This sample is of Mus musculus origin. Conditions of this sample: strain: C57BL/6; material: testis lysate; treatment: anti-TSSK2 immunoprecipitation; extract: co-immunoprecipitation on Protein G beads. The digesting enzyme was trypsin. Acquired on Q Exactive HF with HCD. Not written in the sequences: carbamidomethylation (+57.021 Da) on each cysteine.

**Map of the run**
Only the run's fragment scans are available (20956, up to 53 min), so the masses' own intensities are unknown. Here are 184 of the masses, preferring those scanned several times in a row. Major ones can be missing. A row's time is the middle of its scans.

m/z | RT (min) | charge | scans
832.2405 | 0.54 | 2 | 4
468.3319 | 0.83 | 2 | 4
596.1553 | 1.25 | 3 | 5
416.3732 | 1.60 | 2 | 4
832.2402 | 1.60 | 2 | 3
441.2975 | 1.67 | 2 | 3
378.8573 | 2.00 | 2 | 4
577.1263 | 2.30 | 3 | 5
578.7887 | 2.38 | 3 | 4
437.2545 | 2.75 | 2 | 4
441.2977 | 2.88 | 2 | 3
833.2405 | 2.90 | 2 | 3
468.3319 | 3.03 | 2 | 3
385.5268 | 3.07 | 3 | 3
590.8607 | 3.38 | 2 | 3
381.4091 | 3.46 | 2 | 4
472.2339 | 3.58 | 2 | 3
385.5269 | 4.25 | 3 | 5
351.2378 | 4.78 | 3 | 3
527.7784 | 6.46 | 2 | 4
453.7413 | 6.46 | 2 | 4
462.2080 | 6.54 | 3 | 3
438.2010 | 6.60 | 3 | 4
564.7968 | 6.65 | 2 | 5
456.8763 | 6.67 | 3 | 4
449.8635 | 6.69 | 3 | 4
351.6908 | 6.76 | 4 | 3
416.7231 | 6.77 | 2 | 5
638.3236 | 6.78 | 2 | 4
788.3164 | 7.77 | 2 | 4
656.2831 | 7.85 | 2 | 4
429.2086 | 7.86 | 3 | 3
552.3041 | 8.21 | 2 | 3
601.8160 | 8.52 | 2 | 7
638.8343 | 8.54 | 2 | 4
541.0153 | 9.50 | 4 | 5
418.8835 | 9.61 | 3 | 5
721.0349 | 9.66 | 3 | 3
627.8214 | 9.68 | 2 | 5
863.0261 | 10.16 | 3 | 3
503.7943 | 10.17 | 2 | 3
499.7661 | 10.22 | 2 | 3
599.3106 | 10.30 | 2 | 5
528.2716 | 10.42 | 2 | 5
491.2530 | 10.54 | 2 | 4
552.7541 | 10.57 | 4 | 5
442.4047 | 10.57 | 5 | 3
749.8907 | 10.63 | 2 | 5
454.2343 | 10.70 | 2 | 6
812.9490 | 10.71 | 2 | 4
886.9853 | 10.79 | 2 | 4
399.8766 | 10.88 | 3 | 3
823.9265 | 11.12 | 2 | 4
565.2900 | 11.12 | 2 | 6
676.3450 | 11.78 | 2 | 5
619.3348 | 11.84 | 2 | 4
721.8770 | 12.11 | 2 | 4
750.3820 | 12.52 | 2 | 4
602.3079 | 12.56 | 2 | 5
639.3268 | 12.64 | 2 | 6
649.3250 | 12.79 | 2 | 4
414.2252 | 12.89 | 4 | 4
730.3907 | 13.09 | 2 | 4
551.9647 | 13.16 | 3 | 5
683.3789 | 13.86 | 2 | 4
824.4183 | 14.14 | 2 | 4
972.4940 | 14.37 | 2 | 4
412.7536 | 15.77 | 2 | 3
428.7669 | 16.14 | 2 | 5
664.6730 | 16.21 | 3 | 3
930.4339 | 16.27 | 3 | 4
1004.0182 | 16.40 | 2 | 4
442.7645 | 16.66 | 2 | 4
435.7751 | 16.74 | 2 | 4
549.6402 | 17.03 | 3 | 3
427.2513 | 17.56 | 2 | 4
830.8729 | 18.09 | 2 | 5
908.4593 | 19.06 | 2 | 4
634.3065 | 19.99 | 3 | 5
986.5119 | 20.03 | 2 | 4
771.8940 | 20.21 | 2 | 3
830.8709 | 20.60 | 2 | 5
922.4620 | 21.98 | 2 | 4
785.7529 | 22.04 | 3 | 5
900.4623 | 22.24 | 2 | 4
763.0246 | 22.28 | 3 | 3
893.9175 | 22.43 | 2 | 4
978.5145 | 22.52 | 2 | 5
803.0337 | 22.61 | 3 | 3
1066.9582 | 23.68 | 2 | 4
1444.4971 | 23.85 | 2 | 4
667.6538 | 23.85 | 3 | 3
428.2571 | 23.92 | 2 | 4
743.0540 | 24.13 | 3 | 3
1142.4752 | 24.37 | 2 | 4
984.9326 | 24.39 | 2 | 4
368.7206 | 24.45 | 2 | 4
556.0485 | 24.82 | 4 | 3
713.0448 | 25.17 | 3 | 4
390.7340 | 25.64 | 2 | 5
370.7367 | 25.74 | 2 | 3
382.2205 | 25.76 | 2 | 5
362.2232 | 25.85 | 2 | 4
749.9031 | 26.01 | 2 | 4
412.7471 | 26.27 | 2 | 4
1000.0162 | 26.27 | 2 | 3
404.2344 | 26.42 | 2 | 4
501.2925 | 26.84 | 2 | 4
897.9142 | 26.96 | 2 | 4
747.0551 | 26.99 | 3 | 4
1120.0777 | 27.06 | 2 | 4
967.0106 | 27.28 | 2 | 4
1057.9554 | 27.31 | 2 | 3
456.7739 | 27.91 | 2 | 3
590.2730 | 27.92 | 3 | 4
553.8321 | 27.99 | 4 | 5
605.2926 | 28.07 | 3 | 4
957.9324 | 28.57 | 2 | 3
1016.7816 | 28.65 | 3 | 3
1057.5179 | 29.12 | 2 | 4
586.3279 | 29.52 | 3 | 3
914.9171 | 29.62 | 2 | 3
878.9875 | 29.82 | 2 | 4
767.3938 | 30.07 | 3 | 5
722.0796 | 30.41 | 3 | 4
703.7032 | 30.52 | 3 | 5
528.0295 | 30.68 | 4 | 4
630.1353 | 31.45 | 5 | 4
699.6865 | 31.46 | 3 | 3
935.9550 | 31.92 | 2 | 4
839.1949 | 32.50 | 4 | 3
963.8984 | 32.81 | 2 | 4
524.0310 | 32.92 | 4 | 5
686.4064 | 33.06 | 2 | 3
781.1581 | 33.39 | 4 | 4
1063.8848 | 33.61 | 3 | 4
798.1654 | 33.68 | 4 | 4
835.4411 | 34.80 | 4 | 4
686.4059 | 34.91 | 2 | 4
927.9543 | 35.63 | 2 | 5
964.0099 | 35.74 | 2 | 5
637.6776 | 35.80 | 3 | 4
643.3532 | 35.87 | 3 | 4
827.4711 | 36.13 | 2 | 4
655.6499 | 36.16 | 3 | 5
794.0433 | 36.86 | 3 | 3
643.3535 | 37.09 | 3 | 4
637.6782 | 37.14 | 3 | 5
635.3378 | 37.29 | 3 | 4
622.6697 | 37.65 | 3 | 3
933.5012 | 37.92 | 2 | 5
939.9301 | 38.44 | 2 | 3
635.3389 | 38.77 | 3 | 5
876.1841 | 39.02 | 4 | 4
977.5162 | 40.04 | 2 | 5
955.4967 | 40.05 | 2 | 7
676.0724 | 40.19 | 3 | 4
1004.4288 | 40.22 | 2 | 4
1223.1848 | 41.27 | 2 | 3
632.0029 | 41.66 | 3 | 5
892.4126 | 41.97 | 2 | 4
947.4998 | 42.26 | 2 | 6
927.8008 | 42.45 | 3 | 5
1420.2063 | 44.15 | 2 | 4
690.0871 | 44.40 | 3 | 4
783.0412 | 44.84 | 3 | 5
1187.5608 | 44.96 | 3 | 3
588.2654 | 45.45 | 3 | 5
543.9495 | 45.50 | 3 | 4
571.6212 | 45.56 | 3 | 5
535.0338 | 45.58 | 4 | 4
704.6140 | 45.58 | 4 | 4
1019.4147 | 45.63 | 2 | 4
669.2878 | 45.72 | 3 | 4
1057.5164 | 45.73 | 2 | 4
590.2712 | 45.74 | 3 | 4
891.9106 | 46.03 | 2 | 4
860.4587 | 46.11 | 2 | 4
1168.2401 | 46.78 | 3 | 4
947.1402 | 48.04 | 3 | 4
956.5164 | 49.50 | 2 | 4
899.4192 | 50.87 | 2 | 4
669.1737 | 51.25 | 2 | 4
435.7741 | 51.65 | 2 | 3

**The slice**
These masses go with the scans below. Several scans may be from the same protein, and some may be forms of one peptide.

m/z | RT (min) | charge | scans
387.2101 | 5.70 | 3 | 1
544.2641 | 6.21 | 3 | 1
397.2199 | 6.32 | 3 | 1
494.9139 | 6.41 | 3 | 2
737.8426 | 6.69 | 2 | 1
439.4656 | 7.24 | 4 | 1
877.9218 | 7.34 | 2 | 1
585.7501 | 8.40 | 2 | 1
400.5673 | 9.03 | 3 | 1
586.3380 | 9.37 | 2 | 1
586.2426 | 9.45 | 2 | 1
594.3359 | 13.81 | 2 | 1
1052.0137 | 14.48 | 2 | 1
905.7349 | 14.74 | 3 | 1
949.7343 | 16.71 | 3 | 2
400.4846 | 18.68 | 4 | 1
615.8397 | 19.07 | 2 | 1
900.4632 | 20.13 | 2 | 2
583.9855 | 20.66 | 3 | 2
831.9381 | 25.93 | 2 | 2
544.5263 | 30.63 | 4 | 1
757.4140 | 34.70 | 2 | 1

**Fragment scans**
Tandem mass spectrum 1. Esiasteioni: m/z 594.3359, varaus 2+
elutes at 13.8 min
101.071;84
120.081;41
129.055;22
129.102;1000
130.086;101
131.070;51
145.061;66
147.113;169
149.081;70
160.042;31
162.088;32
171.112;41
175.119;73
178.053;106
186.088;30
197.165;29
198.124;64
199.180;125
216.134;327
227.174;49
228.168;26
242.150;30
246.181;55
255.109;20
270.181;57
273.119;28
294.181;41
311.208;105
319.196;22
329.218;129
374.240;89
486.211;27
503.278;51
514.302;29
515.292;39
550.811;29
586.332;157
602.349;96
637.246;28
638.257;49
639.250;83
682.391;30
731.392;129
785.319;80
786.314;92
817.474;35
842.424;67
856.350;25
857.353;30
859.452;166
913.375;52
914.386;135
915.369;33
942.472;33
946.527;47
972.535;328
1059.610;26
Proposed sequence: SKLQEVEGAVK (almost certain)
From: Myosin-11 (Myh11, O08638)
Assigned peaks:
m/z 147.113: y1
m/z 246.181: y2
m/z 374.240: y4
m/z 503.278: y5
m/z 602.349: y6
m/z 731.392: y7
m/z 859.452: y8
m/z 972.535: y9
m/z 216.134: b2
m/z 329.218: b3
m/z 129.102: y1-H2O
m/z 130.086: y1-NH3
m/z 228.168: y2-H2O
m/z 842.424: y8-NH3
m/z 198.124: b2-H2O
m/z 311.208: b3-H2O
m/z 101.071: Imm-Q

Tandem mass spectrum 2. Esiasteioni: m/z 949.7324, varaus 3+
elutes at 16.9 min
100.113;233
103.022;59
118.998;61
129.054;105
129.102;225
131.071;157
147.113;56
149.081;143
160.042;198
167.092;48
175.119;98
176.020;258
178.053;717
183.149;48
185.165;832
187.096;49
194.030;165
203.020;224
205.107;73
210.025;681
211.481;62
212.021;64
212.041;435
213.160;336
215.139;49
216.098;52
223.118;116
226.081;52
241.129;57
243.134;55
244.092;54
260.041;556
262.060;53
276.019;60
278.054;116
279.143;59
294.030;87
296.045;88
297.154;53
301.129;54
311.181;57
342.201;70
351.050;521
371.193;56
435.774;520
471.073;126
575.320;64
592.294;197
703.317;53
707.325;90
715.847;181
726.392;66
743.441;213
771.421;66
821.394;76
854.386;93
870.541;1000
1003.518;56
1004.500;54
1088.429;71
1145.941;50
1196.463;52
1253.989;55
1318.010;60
Proposed sequence: VIENTDGSEEEMDARDSDFN[Deamidated]GTKASE (highly likely)
From: Myosin-11 (Myh11, O08638)
Assigned peaks:
m/z 592.294: y6
m/z 707.325: y7
m/z 854.386: y8
m/z 1088.429: y20++
m/z 1145.941: y21++
m/z 1196.463: y22++
m/z 1318.010: y24++
m/z 213.160: b2
m/z 342.201: b3
m/z 185.165: a2

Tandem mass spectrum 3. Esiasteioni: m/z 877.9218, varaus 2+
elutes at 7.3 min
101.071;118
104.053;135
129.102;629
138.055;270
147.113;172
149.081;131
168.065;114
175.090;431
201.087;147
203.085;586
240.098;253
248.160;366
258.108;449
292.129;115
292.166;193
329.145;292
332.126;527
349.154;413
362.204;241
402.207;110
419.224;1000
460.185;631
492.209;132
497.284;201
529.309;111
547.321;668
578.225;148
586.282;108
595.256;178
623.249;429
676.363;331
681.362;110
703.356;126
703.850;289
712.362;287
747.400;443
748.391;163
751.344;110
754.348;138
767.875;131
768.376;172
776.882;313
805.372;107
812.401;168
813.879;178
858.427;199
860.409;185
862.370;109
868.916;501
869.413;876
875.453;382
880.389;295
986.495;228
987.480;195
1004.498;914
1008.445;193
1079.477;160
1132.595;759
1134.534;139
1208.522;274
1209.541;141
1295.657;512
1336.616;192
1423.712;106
Proposed sequence: MAEQYKEQAEKGNTK (almost certain)
From: Myosin-11 (Myh11, O08638)
Assigned peaks:
m/z 147.113: y1
m/z 248.160: y2
m/z 362.204: y3
m/z 419.224: y4
m/z 547.321: y5
m/z 676.363: y6
m/z 747.400: y7
m/z 875.453: y8
m/z 1004.498: y9
m/z 1132.595: y10
m/z 1295.657: y11
m/z 1423.712: y12
m/z 712.362: y12++
m/z 776.882: y13++
m/z 812.401: y14++
m/z 203.085: b2
m/z 332.126: b3
m/z 460.185: b4
m/z 623.249: b5
m/z 751.344: b6
m/z 880.389: b7
m/z 1008.445: b8
m/z 1079.477: b9
m/z 1208.522: b10
m/z 1336.616: b11
m/z 754.348: b13++
m/z 129.102: y1-H2O
m/z 529.309: y5-H2O
m/z 858.427: y8-NH3
m/z 986.495: y9-H2O
m/z 987.480: y9-NH3
m/z 703.356: y12-H2O++
m/z 703.850: y12-NH3++
m/z 767.875: y13-H2O++
m/z 768.376: y13-NH3++
m/z 862.370: b7-H2O
m/z 175.090: a2
m/z 595.256: a5
m/z 868.916: precursor-H2O++
m/z 869.413: precursor-NH3++
m/z 201.087: int AE
m/z 240.098: int EQ-H2O
m/z 258.108: int EQ
m/z 292.129: int QY
m/z 292.166: int YK
m/z 329.145: int AEQ
m/z 492.209: int AEQY
m/z 101.071: Imm-Q
m/z 104.053: Imm-M

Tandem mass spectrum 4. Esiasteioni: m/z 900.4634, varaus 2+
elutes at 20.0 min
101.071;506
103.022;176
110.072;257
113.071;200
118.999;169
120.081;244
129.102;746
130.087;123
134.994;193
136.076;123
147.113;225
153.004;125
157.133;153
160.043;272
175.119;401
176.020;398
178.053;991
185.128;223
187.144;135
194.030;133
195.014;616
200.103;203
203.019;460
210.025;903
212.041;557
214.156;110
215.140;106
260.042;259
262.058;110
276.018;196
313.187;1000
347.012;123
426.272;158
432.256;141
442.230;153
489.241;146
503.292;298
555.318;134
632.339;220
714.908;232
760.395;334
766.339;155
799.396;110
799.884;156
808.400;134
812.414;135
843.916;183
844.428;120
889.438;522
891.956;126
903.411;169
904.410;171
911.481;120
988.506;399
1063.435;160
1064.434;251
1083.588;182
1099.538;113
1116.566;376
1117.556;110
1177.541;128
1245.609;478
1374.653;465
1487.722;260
Proposed sequence: IAQLEEQVEQEAREK (almost certain)
From: Myosin-11 (Myh11, O08638)
Assigned peaks:
m/z 147.113: y1
m/z 432.256: y3
m/z 503.292: y4
m/z 632.339: y5
m/z 760.395: y6
m/z 889.438: y7
m/z 988.506: y8
m/z 1116.566: y9
m/z 1245.609: y10
m/z 1374.653: y11
m/z 1487.722: y12
m/z 808.400: y13++
m/z 843.916: y14++
m/z 185.128: b2
m/z 313.187: b3
m/z 426.272: b4
m/z 555.318: b5
m/z 812.414: b7
m/z 911.481: b8
m/z 129.102: y1-H2O
m/z 130.087: y1-NH3
m/z 1099.538: y9-NH3
m/z 799.396: y13-H2O++
m/z 799.884: y13-NH3++
m/z 157.133: a2
m/z 891.956: precursor-NH3++
m/z 442.230: int AQLE
m/z 101.071: Imm-Q

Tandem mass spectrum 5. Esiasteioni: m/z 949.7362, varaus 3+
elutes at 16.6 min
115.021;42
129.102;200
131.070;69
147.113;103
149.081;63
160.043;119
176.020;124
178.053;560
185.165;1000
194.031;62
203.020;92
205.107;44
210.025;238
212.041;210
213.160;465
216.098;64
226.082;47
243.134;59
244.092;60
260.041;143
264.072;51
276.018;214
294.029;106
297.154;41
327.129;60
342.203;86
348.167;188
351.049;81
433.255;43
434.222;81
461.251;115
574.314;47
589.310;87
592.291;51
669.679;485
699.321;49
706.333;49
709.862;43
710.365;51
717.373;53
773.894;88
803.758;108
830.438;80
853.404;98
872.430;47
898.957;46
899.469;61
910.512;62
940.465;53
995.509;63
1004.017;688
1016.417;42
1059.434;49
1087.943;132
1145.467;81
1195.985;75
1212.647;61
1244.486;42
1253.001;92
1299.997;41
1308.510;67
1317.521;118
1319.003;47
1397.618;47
Proposed sequence: VIENTDGSEEEMDARDSDFNGTKASE selected as M+1 (highly likely)
From: Myosin-11 (Myh11, O08638)
Assigned peaks:
m/z 434.222: y4
m/z 592.291: y6
m/z 706.333: y7
m/z 853.404: y8
m/z 1397.618: y13
m/z 699.321: y13++
m/z 1059.434: y19++
m/z 1087.943: y20++
m/z 1145.467: y21++
m/z 1195.985: y22++
m/z 1253.001: y23++
m/z 1317.521: y24++
m/z 213.160: b2
m/z 342.203: b3
m/z 1244.486: y23-NH3++
m/z 1308.510: y24-H2O++
m/z 185.165: a2

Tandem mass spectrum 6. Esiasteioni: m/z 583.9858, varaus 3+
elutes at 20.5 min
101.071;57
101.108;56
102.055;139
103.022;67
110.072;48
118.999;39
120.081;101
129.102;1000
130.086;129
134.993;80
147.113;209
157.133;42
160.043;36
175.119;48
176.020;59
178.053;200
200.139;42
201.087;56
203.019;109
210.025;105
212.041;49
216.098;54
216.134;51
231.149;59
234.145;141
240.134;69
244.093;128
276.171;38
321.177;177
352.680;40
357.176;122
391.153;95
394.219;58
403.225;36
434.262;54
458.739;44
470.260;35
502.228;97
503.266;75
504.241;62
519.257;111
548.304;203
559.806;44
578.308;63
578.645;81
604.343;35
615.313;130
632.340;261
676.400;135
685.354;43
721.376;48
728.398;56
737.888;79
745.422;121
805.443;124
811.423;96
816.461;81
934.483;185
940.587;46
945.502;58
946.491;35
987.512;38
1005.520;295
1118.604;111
Proposed sequence: KFDQLLAEEKNISSK (almost certain)
From: Myosin-11 (Myh11, O08638)
Assigned peaks:
m/z 147.113: y1
m/z 234.145: y2
m/z 321.177: y3
m/z 434.262: y4
m/z 548.304: y5
m/z 676.400: y6
m/z 805.443: y7
m/z 403.225: y7++
m/z 934.483: y8
m/z 1005.520: y9
m/z 503.266: y9++
m/z 1118.604: y10
m/z 559.806: y10++
m/z 737.888: y13++
m/z 811.423: y14++
m/z 276.171: b2
m/z 519.257: b4
m/z 632.340: b5
m/z 745.422: b6
m/z 816.461: b7
m/z 945.502: b8
m/z 129.102: y1-H2O
m/z 130.086: y1-NH3
m/z 216.134: y2-H2O
m/z 394.219: y7-H2O++
m/z 458.739: y8-H2O++
m/z 987.512: y9-H2O
m/z 502.228: b4-NH3
m/z 615.313: b5-NH3
m/z 728.398: b6-NH3
m/z 101.108: a1
m/z 604.343: a5
m/z 578.308: precursor-NH3+++
m/z 201.087: int AE
m/z 216.098: int DQ-CO
m/z 244.093: int DQ
m/z 357.176: int DQL
m/z 470.260: int DQLL
m/z 101.071: Imm-Q
m/z 102.055: Imm-E
m/z 120.081: Imm-F
m/z 578.645: precursor-NH3+++ isotope

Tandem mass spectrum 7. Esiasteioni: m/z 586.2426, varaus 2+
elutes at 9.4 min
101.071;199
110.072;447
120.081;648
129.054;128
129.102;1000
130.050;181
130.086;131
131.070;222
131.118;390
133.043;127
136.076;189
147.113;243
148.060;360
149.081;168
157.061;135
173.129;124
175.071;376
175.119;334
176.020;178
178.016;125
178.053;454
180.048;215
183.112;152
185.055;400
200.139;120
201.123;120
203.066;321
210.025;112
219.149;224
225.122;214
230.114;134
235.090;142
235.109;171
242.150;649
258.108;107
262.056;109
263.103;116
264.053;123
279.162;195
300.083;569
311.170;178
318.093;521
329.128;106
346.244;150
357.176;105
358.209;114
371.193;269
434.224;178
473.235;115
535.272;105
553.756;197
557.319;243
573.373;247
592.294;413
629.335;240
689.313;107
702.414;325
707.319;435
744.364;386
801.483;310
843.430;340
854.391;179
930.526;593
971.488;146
Against scan 2, this peptide measures about 1675.70 Da lighter. Shared peaks include that scan's y6, y7 and y8.
Proposed sequence: DSDFN[Deamidated]GTKASE (almost certain)
From: Myosin-11 (Myh11, O08638)
Assigned peaks:
m/z 148.060: y1
m/z 235.090: y2
m/z 434.224: y4
m/z 535.272: y5
m/z 592.294: y6
m/z 707.319: y7
m/z 854.391: y8
m/z 203.066: b2
m/z 318.093: b3
m/z 130.050: y1-H2O
m/z 689.313: y7-H2O
m/z 185.055: b2-H2O
m/z 300.083: b3-H2O
m/z 175.071: a2
m/z 358.209: int GTKA
m/z 120.081: Imm-F

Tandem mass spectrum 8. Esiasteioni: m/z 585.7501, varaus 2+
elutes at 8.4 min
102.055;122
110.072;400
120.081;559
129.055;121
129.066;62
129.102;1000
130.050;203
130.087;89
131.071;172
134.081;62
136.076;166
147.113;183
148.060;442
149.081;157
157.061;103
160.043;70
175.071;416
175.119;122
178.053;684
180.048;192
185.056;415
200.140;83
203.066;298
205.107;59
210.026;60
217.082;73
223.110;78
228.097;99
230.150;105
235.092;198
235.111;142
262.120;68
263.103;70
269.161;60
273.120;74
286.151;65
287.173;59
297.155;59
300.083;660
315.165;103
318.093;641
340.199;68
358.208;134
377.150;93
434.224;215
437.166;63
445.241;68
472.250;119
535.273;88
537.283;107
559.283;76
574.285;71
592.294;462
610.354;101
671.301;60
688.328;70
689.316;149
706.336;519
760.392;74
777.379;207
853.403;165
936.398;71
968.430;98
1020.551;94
Relative to scan 7, the neutral mass is about 0.99 Da lighter. Shared peaks include that scan's b2, b3, y1, y2, y4, y5 and y6. Shifted by that mass: that scan's y7 to 706.336, y8 to 853.403.
Proposed sequence: DSDFNGTKASE (almost certain)
From: Myosin-11 (Myh11, O08638)
Assigned peaks:
m/z 148.060: y1
m/z 235.092: y2
m/z 434.224: y4
m/z 535.273: y5
m/z 592.294: y6
m/z 706.336: y7
m/z 853.403: y8
m/z 968.430: y9
m/z 203.066: b2
m/z 318.093: b3
m/z 936.398: b9
m/z 130.050: y1-H2O
m/z 217.082: y2-H2O
m/z 574.285: y6-H2O
m/z 688.328: y7-H2O
m/z 689.316: y7-NH3
m/z 185.056: b2-H2O
m/z 300.083: b3-H2O
m/z 175.071: a2
m/z 200.140: int KA
m/z 230.150: int TK
m/z 262.120: int FN
m/z 263.103: int DF
m/z 269.161: int GTK-H2O
m/z 273.120: int NGT
m/z 287.173: int GTK
m/z 358.208: int GTKA
m/z 102.055: Imm-E
m/z 120.081: Imm-F

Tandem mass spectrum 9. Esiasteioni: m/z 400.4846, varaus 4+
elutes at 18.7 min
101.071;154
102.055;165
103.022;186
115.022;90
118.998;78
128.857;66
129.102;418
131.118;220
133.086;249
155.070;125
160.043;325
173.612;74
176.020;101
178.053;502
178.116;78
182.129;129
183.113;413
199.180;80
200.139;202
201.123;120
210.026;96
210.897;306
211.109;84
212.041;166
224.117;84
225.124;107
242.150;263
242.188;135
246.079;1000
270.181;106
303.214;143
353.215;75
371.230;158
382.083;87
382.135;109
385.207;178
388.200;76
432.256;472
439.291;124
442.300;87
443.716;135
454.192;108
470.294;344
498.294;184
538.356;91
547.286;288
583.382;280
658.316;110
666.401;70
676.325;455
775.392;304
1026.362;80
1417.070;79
Proposed sequence: LKEVLLQVEDERK (almost certain)
From: Myosin-11 (Myh11, O08638)
Assigned peaks:
m/z 303.214: y2
m/z 432.256: y3
m/z 547.286: y4
m/z 676.325: y5
m/z 775.392: y6
m/z 388.200: y6++
m/z 242.188: b2
m/z 371.230: b3
m/z 470.294: b4
m/z 583.382: b5
m/z 129.102: y1-H2O
m/z 658.316: y5-H2O
m/z 443.716: y7-NH3++
m/z 353.215: b3-H2O
m/z 442.300: a4
m/z 101.071: Imm-Q
m/z 102.055: Imm-E

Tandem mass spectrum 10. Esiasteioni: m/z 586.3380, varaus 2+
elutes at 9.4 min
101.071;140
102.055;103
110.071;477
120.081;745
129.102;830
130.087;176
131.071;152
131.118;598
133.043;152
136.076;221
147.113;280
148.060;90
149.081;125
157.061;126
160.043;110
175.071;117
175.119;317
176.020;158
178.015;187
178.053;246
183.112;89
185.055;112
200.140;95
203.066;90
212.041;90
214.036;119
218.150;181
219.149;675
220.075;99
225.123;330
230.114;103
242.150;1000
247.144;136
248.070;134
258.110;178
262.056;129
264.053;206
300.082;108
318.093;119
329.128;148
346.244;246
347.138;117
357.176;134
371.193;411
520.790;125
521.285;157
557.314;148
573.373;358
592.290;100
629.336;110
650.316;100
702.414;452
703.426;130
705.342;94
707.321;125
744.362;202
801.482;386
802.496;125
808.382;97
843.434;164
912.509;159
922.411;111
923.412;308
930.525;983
Proposed sequence: LQEVEGAVKAK (almost certain)
From: Myosin-11 (Myh11, O08638)
Assigned peaks:
m/z 147.113: y1
m/z 218.150: y2
m/z 346.244: y3
m/z 573.373: y6
m/z 702.414: y7
m/z 801.482: y8
m/z 930.525: y9
m/z 242.150: b2
m/z 371.193: b3
m/z 129.102: y1-H2O
m/z 130.087: y1-NH3
m/z 200.140: y2-H2O
m/z 912.509: y9-H2O
m/z 520.790: y10-H2O++
m/z 521.285: y10-NH3++
m/z 225.123: b2-NH3
m/z 258.110: int EGA
m/z 357.176: int QEV
m/z 101.071: Imm-Q
m/z 102.055: Imm-E

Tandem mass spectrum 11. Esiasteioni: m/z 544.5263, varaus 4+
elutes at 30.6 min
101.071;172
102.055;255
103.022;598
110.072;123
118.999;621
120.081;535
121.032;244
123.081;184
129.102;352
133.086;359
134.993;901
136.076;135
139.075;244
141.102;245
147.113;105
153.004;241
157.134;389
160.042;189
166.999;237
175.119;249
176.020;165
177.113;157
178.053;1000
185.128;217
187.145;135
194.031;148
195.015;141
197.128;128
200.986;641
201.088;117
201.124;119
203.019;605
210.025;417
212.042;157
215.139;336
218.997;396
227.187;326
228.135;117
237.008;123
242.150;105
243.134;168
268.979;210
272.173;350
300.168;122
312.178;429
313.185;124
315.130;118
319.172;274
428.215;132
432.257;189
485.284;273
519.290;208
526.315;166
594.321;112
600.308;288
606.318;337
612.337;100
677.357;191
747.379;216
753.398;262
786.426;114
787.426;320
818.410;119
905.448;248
Proposed sequence: QADLEKEELAEELASSLSGR (highly likely)
From: Myosin-11 (Myh11, O08638)
Assigned peaks:
m/z 175.119: y1
m/z 319.172: y3
m/z 432.257: y4
m/z 519.290: y5
m/z 606.318: y6
m/z 677.357: y7
m/z 315.130: b3
m/z 428.215: b4
m/z 101.071: a1
m/z 102.055: Imm-E
Probable co-eluting peptide: ELLQQISAFDNVPR [z=3] - b2 243.134, y2 272.173, y4 485.284, y5 600.308, b5 612.337, y6 747.379, y7 818.410, y8 905.448

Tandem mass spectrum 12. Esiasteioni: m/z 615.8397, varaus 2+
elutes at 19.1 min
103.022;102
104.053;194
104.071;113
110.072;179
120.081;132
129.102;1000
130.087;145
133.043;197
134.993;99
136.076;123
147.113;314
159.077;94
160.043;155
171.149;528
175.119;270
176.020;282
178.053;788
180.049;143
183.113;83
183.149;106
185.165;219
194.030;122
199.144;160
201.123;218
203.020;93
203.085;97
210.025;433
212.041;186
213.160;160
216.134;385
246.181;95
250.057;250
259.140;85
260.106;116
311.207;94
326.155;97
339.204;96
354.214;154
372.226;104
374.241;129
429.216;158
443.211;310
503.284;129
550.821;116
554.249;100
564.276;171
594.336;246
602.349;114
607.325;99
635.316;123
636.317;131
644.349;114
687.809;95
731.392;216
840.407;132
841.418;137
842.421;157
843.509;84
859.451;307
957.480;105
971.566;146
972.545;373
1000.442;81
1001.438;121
Compared with scan 1, this peptide measures about 43.01 Da heavier. Shared peaks include that scan's y1, y2, y4, y5, y6, y7, y8 and y9. Moved by the same mass: that scan's b2 to 259.140, b3 to 372.226.
Proposed sequence: [Carbamyl]-SKLQEVEGAVK (more likely than not) / SK[Carbamyl]LQEVEGAVK (less likely)
The doubt is over which residue is modified.
From: Myosin-11 (Myh11, O08638)
Assigned peaks, assuming the first:
m/z 147.113: y1
m/z 246.181: y2
m/z 374.241: y4
m/z 503.284: y5
m/z 602.349: y6
m/z 731.392: y7
m/z 859.451: y8
m/z 972.545: y9
m/z 550.821: y10++
m/z 259.140: b2
m/z 372.226: b3
m/z 429.216: b7++
m/z 129.102: y1-H2O
m/z 130.087: y1-NH3
m/z 842.421: y8-NH3
m/z 354.214: b3-H2O
m/z 840.407: b7-NH3
m/z 607.325: precursor-NH3++

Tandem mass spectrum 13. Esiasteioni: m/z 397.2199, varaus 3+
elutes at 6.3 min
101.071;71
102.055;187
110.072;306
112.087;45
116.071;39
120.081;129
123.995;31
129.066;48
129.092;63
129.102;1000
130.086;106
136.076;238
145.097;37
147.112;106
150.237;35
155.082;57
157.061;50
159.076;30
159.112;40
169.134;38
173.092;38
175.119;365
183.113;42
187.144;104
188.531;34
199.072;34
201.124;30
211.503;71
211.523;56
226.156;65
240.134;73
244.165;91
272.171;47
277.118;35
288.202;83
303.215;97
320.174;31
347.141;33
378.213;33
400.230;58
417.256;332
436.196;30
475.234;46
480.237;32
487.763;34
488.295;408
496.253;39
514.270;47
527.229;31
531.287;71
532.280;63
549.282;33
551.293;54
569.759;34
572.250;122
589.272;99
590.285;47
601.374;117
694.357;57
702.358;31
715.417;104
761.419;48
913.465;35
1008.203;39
Proposed sequence: KCSVNLANKR (almost certain)
From: Four and a half LIM domains protein 1 (Fhl1, P97447)
Assigned peaks:
m/z 175.119: y1
m/z 303.215: y2
m/z 417.256: y3
m/z 488.295: y4
m/z 601.374: y5
m/z 715.417: y6
m/z 531.287: y9++
m/z 475.234: b4
m/z 589.272: b5
m/z 702.358: b6
m/z 400.230: y3-NH3
m/z 572.250: b5-NH3
m/z 112.087: Imm-R-NH3

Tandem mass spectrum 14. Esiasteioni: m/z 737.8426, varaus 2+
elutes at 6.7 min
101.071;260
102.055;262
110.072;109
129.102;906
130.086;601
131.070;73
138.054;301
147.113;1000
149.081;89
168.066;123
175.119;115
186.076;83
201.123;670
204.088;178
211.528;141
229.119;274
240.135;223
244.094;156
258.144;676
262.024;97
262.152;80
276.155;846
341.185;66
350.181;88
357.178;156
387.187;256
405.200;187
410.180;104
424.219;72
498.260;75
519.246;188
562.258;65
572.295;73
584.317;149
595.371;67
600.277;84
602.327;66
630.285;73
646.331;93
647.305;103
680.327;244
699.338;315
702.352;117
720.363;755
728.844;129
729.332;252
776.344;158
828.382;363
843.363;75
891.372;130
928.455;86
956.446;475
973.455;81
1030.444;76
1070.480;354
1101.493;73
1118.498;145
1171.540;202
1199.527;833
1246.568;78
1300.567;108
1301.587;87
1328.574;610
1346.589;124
Proposed sequence: DLQARDEQNEEK (almost certain)
From: Myosin-11 (Myh11, O08638)
Assigned peaks:
m/z 147.113: y1
m/z 276.155: y2
m/z 405.200: y3
m/z 519.246: y4
m/z 647.305: y5
m/z 776.344: y6
m/z 891.372: y7
m/z 1118.498: y9
m/z 1246.568: y10
m/z 680.327: y11++
m/z 229.119: b2
m/z 357.178: b3
m/z 584.317: b5
m/z 699.338: b6
m/z 350.181: b6++
m/z 828.382: b7
m/z 956.446: b8
m/z 1070.480: b9
m/z 1199.527: b10
m/z 600.277: b10++
m/z 1328.574: b11
m/z 129.102: y1-H2O
m/z 130.086: y1-NH3
m/z 258.144: y2-H2O
m/z 387.187: y3-H2O
m/z 630.285: y5-NH3
m/z 1030.444: y8-NH3
m/z 1101.493: y9-NH3
m/z 201.123: a2
m/z 928.455: a8
m/z 1171.540: a10
m/z 728.844: precursor-H2O++
m/z 729.332: precursor-NH3++
m/z 244.094: int NE
m/z 101.071: Imm-Q
m/z 102.055: Imm-E

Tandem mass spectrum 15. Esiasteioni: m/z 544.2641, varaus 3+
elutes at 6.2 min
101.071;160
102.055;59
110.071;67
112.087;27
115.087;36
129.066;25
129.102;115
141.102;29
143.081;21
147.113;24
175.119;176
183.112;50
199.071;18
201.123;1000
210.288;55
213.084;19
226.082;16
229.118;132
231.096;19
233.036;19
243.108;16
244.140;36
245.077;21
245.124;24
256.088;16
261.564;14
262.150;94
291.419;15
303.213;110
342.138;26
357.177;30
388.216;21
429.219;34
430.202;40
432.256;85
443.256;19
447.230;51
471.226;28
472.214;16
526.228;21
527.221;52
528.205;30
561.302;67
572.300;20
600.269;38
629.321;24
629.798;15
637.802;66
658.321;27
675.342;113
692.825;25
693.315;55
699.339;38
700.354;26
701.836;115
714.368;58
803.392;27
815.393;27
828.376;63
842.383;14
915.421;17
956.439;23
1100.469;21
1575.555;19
Against scan 14, the neutral mass is about 156.10 Da heavier. The peaks in common include that scan's b2, b3, b6, b7, b8 and b10++. Shifted by that mass: scan 14's y1 to 303.213 (y2 here), y2 to 432.256 (y3 here), y3 to 561.302 (y4 here), y4 to 675.342 (y5 here), y5 to 803.392 (y6 here).
Proposed sequence: DLQARDEQNEEKR (almost certain)
From: Myosin-11 (Myh11, O08638)
Assigned peaks:
m/z 175.119: y1
m/z 303.213: y2
m/z 432.256: y3
m/z 561.302: y4
m/z 675.342: y5
m/z 803.392: y6
m/z 637.802: y10++
m/z 701.836: y11++
m/z 229.118: b2
m/z 357.177: b3
m/z 699.339: b6
m/z 828.376: b7
m/z 956.439: b8
m/z 600.269: b10++
m/z 658.321: y5-NH3
m/z 915.421: y7-NH3
m/z 692.825: y11-H2O++
m/z 693.315: y11-NH3++
m/z 201.123: a2
m/z 243.108: int QN
m/z 245.077: int DE
m/z 472.214: int ARDE
m/z 101.071: Imm-Q
m/z 102.055: Imm-E
m/z 112.087: Imm-R-NH3

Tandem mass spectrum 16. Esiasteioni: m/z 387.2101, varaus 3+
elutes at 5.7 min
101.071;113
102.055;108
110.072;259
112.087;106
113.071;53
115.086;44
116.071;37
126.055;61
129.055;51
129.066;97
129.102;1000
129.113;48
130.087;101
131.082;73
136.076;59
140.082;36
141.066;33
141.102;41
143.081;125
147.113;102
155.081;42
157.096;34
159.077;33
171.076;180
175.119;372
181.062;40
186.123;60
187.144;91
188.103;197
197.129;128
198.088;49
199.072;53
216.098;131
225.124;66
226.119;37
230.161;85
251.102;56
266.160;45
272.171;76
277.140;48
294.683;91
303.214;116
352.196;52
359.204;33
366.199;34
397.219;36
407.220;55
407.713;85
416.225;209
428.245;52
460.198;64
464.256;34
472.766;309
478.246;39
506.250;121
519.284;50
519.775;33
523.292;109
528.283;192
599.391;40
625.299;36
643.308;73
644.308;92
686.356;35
Proposed sequence: NTLQDEKRR (almost certain)
From: Myosin-11 (Myh11, O08638)
Assigned peaks:
m/z 175.119: y1
m/z 230.161: y3++
m/z 294.683: y4++
m/z 352.196: y5++
m/z 416.225: y6++
m/z 472.766: y7++
m/z 523.292: y8++
m/z 216.098: b2
m/z 686.356: y5-NH3
m/z 407.220: y6-H2O++
m/z 407.713: y6-NH3++
m/z 464.256: y7-NH3++
m/z 198.088: b2-H2O
m/z 199.072: b2-NH3
m/z 188.103: a2
m/z 101.071: Imm-Q
m/z 102.055: Imm-E
m/z 112.087: Imm-R-NH3
m/z 129.113: Imm-R

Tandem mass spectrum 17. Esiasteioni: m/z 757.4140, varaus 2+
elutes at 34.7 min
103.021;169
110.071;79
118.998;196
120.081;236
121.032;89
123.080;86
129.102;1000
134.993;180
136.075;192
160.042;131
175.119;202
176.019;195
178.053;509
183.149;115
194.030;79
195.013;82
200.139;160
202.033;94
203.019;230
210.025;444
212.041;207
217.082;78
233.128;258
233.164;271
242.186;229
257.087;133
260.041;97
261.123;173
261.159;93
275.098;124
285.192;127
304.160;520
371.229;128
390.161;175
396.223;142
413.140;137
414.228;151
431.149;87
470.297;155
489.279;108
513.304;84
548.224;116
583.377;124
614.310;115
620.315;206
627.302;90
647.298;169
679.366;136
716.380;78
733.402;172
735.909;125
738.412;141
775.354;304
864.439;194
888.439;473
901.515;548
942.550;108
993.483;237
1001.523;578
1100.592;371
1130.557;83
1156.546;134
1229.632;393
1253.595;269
Proposed sequence: [Carbamyl]-LKEVLLQVEDER (more likely than not)
From: Myosin-11 (Myh11, O08638), if the peptide is right
Assigned peaks:
m/z 175.119: y1
m/z 304.160: y2
m/z 548.224: y4
m/z 647.298: y5
m/z 775.354: y6
m/z 888.439: y7
m/z 1001.523: y8
m/z 1100.592: y9
m/z 1229.632: y10
m/z 679.366: y11++
m/z 285.192: b2
m/z 513.304: b4
m/z 396.223: b3-H2O
m/z 129.102: a1
m/z 470.297: int KEVL

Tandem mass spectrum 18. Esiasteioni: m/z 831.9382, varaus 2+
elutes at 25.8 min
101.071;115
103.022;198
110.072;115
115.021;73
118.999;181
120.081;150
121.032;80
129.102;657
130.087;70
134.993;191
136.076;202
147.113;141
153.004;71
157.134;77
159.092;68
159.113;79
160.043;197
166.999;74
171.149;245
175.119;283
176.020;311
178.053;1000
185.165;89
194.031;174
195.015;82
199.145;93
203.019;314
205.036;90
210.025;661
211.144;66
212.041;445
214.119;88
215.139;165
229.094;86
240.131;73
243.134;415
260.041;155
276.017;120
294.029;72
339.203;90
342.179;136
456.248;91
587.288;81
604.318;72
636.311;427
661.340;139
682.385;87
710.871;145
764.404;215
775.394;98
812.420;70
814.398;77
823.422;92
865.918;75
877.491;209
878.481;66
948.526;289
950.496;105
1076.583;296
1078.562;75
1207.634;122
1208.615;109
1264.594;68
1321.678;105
Proposed sequence: LEVNMQALKGQFER (almost certain)
From: Myosin-11 (Myh11, O08638)
Assigned peaks:
m/z 175.119: y1
m/z 636.311: y5
m/z 764.404: y6
m/z 877.491: y7
m/z 948.526: y8
m/z 1076.583: y9
m/z 1207.634: y10
m/z 604.318: y10++
m/z 1321.678: y11
m/z 661.340: y11++
m/z 710.871: y12++
m/z 775.394: y13++
m/z 243.134: b2
m/z 456.248: b4
m/z 587.288: b5
m/z 215.139: a2
m/z 823.422: precursor-NH3++
m/z 101.071: Imm-Q
m/z 120.081: Imm-F

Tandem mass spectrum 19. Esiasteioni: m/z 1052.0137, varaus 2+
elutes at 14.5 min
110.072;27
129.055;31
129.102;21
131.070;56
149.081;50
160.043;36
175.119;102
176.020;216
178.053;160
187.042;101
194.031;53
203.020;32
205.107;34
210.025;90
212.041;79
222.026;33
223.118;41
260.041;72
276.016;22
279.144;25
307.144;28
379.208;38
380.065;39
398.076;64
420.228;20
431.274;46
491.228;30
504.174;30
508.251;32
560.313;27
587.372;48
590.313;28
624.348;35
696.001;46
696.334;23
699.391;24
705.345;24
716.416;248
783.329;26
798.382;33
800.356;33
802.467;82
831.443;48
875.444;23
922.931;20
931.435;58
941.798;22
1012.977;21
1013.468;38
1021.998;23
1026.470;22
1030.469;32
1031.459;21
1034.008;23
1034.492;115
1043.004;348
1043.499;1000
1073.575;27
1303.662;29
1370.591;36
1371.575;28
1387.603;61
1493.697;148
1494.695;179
Proposed sequence: QLHEYETELEDERKQR (almost certain)
From: Myosin-11 (Myh11, O08638)
Assigned peaks:
m/z 175.119: y1
m/z 431.274: y3
m/z 587.372: y4
m/z 716.416: y5
m/z 831.443: y6
m/z 1073.575: y8
m/z 1303.662: y10
m/z 798.382: y12++
m/z 931.435: y14++
m/z 379.208: b3
m/z 508.251: b4
m/z 800.356: b6
m/z 1387.603: b11
m/z 699.391: y5-NH3
m/z 922.931: y14-NH3++
m/z 491.228: b4-NH3
m/z 783.329: b6-NH3
m/z 1043.004: precursor-H2O++
m/z 1043.499: precursor-NH3++
m/z 110.072: Imm-H

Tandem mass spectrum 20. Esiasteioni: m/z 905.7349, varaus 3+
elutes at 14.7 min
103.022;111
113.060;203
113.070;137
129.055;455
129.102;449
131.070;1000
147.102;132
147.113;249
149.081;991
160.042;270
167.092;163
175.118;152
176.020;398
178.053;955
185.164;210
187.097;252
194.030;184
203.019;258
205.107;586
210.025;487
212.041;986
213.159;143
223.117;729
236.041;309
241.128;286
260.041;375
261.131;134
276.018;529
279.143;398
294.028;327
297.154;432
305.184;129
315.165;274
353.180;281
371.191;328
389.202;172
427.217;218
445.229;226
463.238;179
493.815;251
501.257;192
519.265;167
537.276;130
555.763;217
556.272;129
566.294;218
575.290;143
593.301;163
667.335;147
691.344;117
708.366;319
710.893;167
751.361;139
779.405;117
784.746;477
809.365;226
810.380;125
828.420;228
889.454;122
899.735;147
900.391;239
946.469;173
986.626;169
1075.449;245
Proposed sequence: RVIENTDGSEEEMDARDSDFNGTK (about even)
From: Myosin-11 (Myh11, O08638), if the peptide is right
Assigned peaks:
m/z 147.113: y1
m/z 305.184: y3
m/z 566.294: y5
m/z 555.763: y10++
m/z 828.420: b7
m/z 1075.449: b19++
m/z 129.102: y1-H2O
m/z 899.735: precursor-H2O+++

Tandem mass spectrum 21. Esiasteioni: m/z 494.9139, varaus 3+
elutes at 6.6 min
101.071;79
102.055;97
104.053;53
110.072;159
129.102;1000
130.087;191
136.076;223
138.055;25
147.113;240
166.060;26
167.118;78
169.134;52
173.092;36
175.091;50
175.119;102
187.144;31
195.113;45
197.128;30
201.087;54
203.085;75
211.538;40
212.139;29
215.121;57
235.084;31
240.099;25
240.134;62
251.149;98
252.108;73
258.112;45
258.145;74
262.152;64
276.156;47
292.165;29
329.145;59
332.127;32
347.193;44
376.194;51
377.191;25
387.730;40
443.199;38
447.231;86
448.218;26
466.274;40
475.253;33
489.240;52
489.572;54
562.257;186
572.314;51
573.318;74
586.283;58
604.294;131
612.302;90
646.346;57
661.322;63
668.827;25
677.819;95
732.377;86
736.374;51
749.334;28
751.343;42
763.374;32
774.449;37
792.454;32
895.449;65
Proposed sequence: KMAEQYKEQAEK (almost certain)
From: Myosin-11 (Myh11, O08638)
Assigned peaks:
m/z 147.113: y1
m/z 276.156: y2
m/z 347.193: y3
m/z 475.253: y4
m/z 604.294: y5
m/z 732.377: y6
m/z 895.449: y7
m/z 612.302: y10++
m/z 677.819: y11++
m/z 751.343: b6
m/z 129.102: y1-H2O
m/z 130.087: y1-NH3
m/z 258.145: y2-H2O
m/z 586.283: y5-H2O
m/z 443.199: b4-NH3
m/z 489.240: precursor-NH3+++
m/z 329.145: int AEQ
m/z 332.127: int MAE
m/z 101.071: Imm-Q
m/z 102.055: Imm-E
m/z 104.053: Imm-M
m/z 136.076: Imm-Y
m/z 489.572: precursor-NH3+++ isotope

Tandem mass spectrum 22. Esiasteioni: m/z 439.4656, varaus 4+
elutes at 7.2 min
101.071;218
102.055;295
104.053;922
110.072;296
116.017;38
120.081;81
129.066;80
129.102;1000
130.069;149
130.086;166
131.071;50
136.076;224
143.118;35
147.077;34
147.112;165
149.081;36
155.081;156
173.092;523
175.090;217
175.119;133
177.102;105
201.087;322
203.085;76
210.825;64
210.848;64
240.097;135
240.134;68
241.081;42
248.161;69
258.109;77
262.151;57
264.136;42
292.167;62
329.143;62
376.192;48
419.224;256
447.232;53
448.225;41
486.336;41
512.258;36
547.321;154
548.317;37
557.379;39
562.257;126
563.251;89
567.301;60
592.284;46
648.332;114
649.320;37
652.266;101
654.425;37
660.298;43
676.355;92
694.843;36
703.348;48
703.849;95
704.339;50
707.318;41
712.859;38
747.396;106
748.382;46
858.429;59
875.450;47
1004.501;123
Same neutral mass as scan 3, in a different charge state and at about the same time. The peaks in common include that scan's y1, y2, y4, y5, y6, y7, y8 and y9.
Proposed sequence: MAEQYKEQAEKGNTK (almost certain)
From: Myosin-11 (Myh11, O08638)
Assigned peaks:
m/z 147.112: y1
m/z 248.161: y2
m/z 419.224: y4
m/z 547.321: y5
m/z 676.355: y6
m/z 747.396: y7
m/z 875.450: y8
m/z 1004.501: y9
m/z 648.332: y11++
m/z 203.085: b2
m/z 129.102: y1-H2O
m/z 130.086: y1-NH3
m/z 173.092: y3-NH3++
m/z 858.429: y8-NH3
m/z 703.348: y12-H2O++
m/z 703.849: y12-NH3++
m/z 660.298: b11-NH3++
m/z 175.090: a2
m/z 201.087: int AE
m/z 240.097: int EQ-H2O
m/z 258.109: int EQ
m/z 292.167: int YK
m/z 329.143: int AEQ
m/z 101.071: Imm-Q
m/z 102.055: Imm-E
m/z 104.053: Imm-M
m/z 136.076: Imm-Y

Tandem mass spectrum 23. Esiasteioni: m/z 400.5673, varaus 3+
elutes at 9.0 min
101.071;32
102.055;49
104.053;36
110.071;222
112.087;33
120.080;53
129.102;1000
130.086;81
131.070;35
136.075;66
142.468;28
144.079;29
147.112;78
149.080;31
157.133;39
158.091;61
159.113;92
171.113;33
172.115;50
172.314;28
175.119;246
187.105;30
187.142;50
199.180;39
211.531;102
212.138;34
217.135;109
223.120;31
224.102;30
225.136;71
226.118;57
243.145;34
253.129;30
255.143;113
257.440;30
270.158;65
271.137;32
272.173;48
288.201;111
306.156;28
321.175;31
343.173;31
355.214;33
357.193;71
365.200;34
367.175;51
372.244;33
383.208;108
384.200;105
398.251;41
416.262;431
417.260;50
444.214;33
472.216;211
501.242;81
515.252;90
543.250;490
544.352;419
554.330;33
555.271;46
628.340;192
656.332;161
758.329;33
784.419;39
Proposed sequence: GREEAIKQLR (almost certain)
From: Myosin-11 (Myh11, O08638)
Assigned peaks:
m/z 175.119: y1
m/z 288.201: y2
m/z 416.262: y3
m/z 544.352: y4
m/z 343.173: b3
m/z 472.216: b4
m/z 543.250: b5
m/z 656.332: b6
m/z 784.419: b7
m/z 158.091: y1-NH3
m/z 398.251: y3-H2O
m/z 384.200: b7-NH3++
m/z 515.252: a5
m/z 628.340: a6
m/z 101.071: Imm-Q
m/z 102.055: Imm-E
m/z 112.087: Imm-R-NH3

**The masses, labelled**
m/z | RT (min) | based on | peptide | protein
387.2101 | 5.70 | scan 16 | NTLQDEKRR | Myh11
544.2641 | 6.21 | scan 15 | DLQARDEQNEEKR | Myh11
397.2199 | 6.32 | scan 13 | KCSVNLANKR | Fhl1
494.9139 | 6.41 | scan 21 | KMAEQYKEQAEK | Myh11
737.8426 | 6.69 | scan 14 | DLQARDEQNEEK | Myh11
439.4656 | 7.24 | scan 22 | MAEQYKEQAEKGNTK | Myh11
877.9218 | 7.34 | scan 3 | MAEQYKEQAEKGNTK | Myh11
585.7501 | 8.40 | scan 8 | DSDFNGTKASE | Myh11
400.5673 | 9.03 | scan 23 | GREEAIKQLR | Myh11
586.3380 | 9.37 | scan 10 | LQEVEGAVKAK | Myh11
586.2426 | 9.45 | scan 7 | DSDFN[Deamidated]GTKASE | Myh11
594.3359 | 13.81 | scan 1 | SKLQEVEGAVK | Myh11
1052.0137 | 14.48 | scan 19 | QLHEYETELEDERKQR | Myh11
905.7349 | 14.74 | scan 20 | RVIENTDGSEEEMDARDSDFNGTK (uncertain) | Myh11, if the peptide is right
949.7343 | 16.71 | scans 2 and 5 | VIENTDGSEEEMDARDSDFNGTKASE selected as M+1 | Myh11
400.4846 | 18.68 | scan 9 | LKEVLLQVEDERK | Myh11
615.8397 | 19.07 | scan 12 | [Carbamyl]-SKLQEVEGAVK (site uncertain) | Myh11
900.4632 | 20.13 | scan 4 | IAQLEEQVEQEAREK | Myh11
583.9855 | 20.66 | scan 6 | KFDQLLAEEKNISSK | Myh11
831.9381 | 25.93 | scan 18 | LEVNMQALKGQFER | Myh11
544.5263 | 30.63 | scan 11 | QADLEKEELAEELASSLSGR | Myh11
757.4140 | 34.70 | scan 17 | [Carbamyl]-LKEVLLQVEDER (uncertain) | Myh11, if the peptide is right

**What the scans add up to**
- Scans 1, 2, 3, 4, 5, 6, 7, 8, 9, 10, 11, 12, 14, 15, 16, 18, 19, 21, 22 and 23: 16 peptides of Myosin-11 (Myh11, O08638). These scans cover residues 1452-1466, 1565-1591, 1597-1612, 1639-1648, 1705-1733, 1799-1811, 1823-1837, 1851-1878 and 1947-1972 of its 1972 residues. Scans 17 and 20 may belong here too.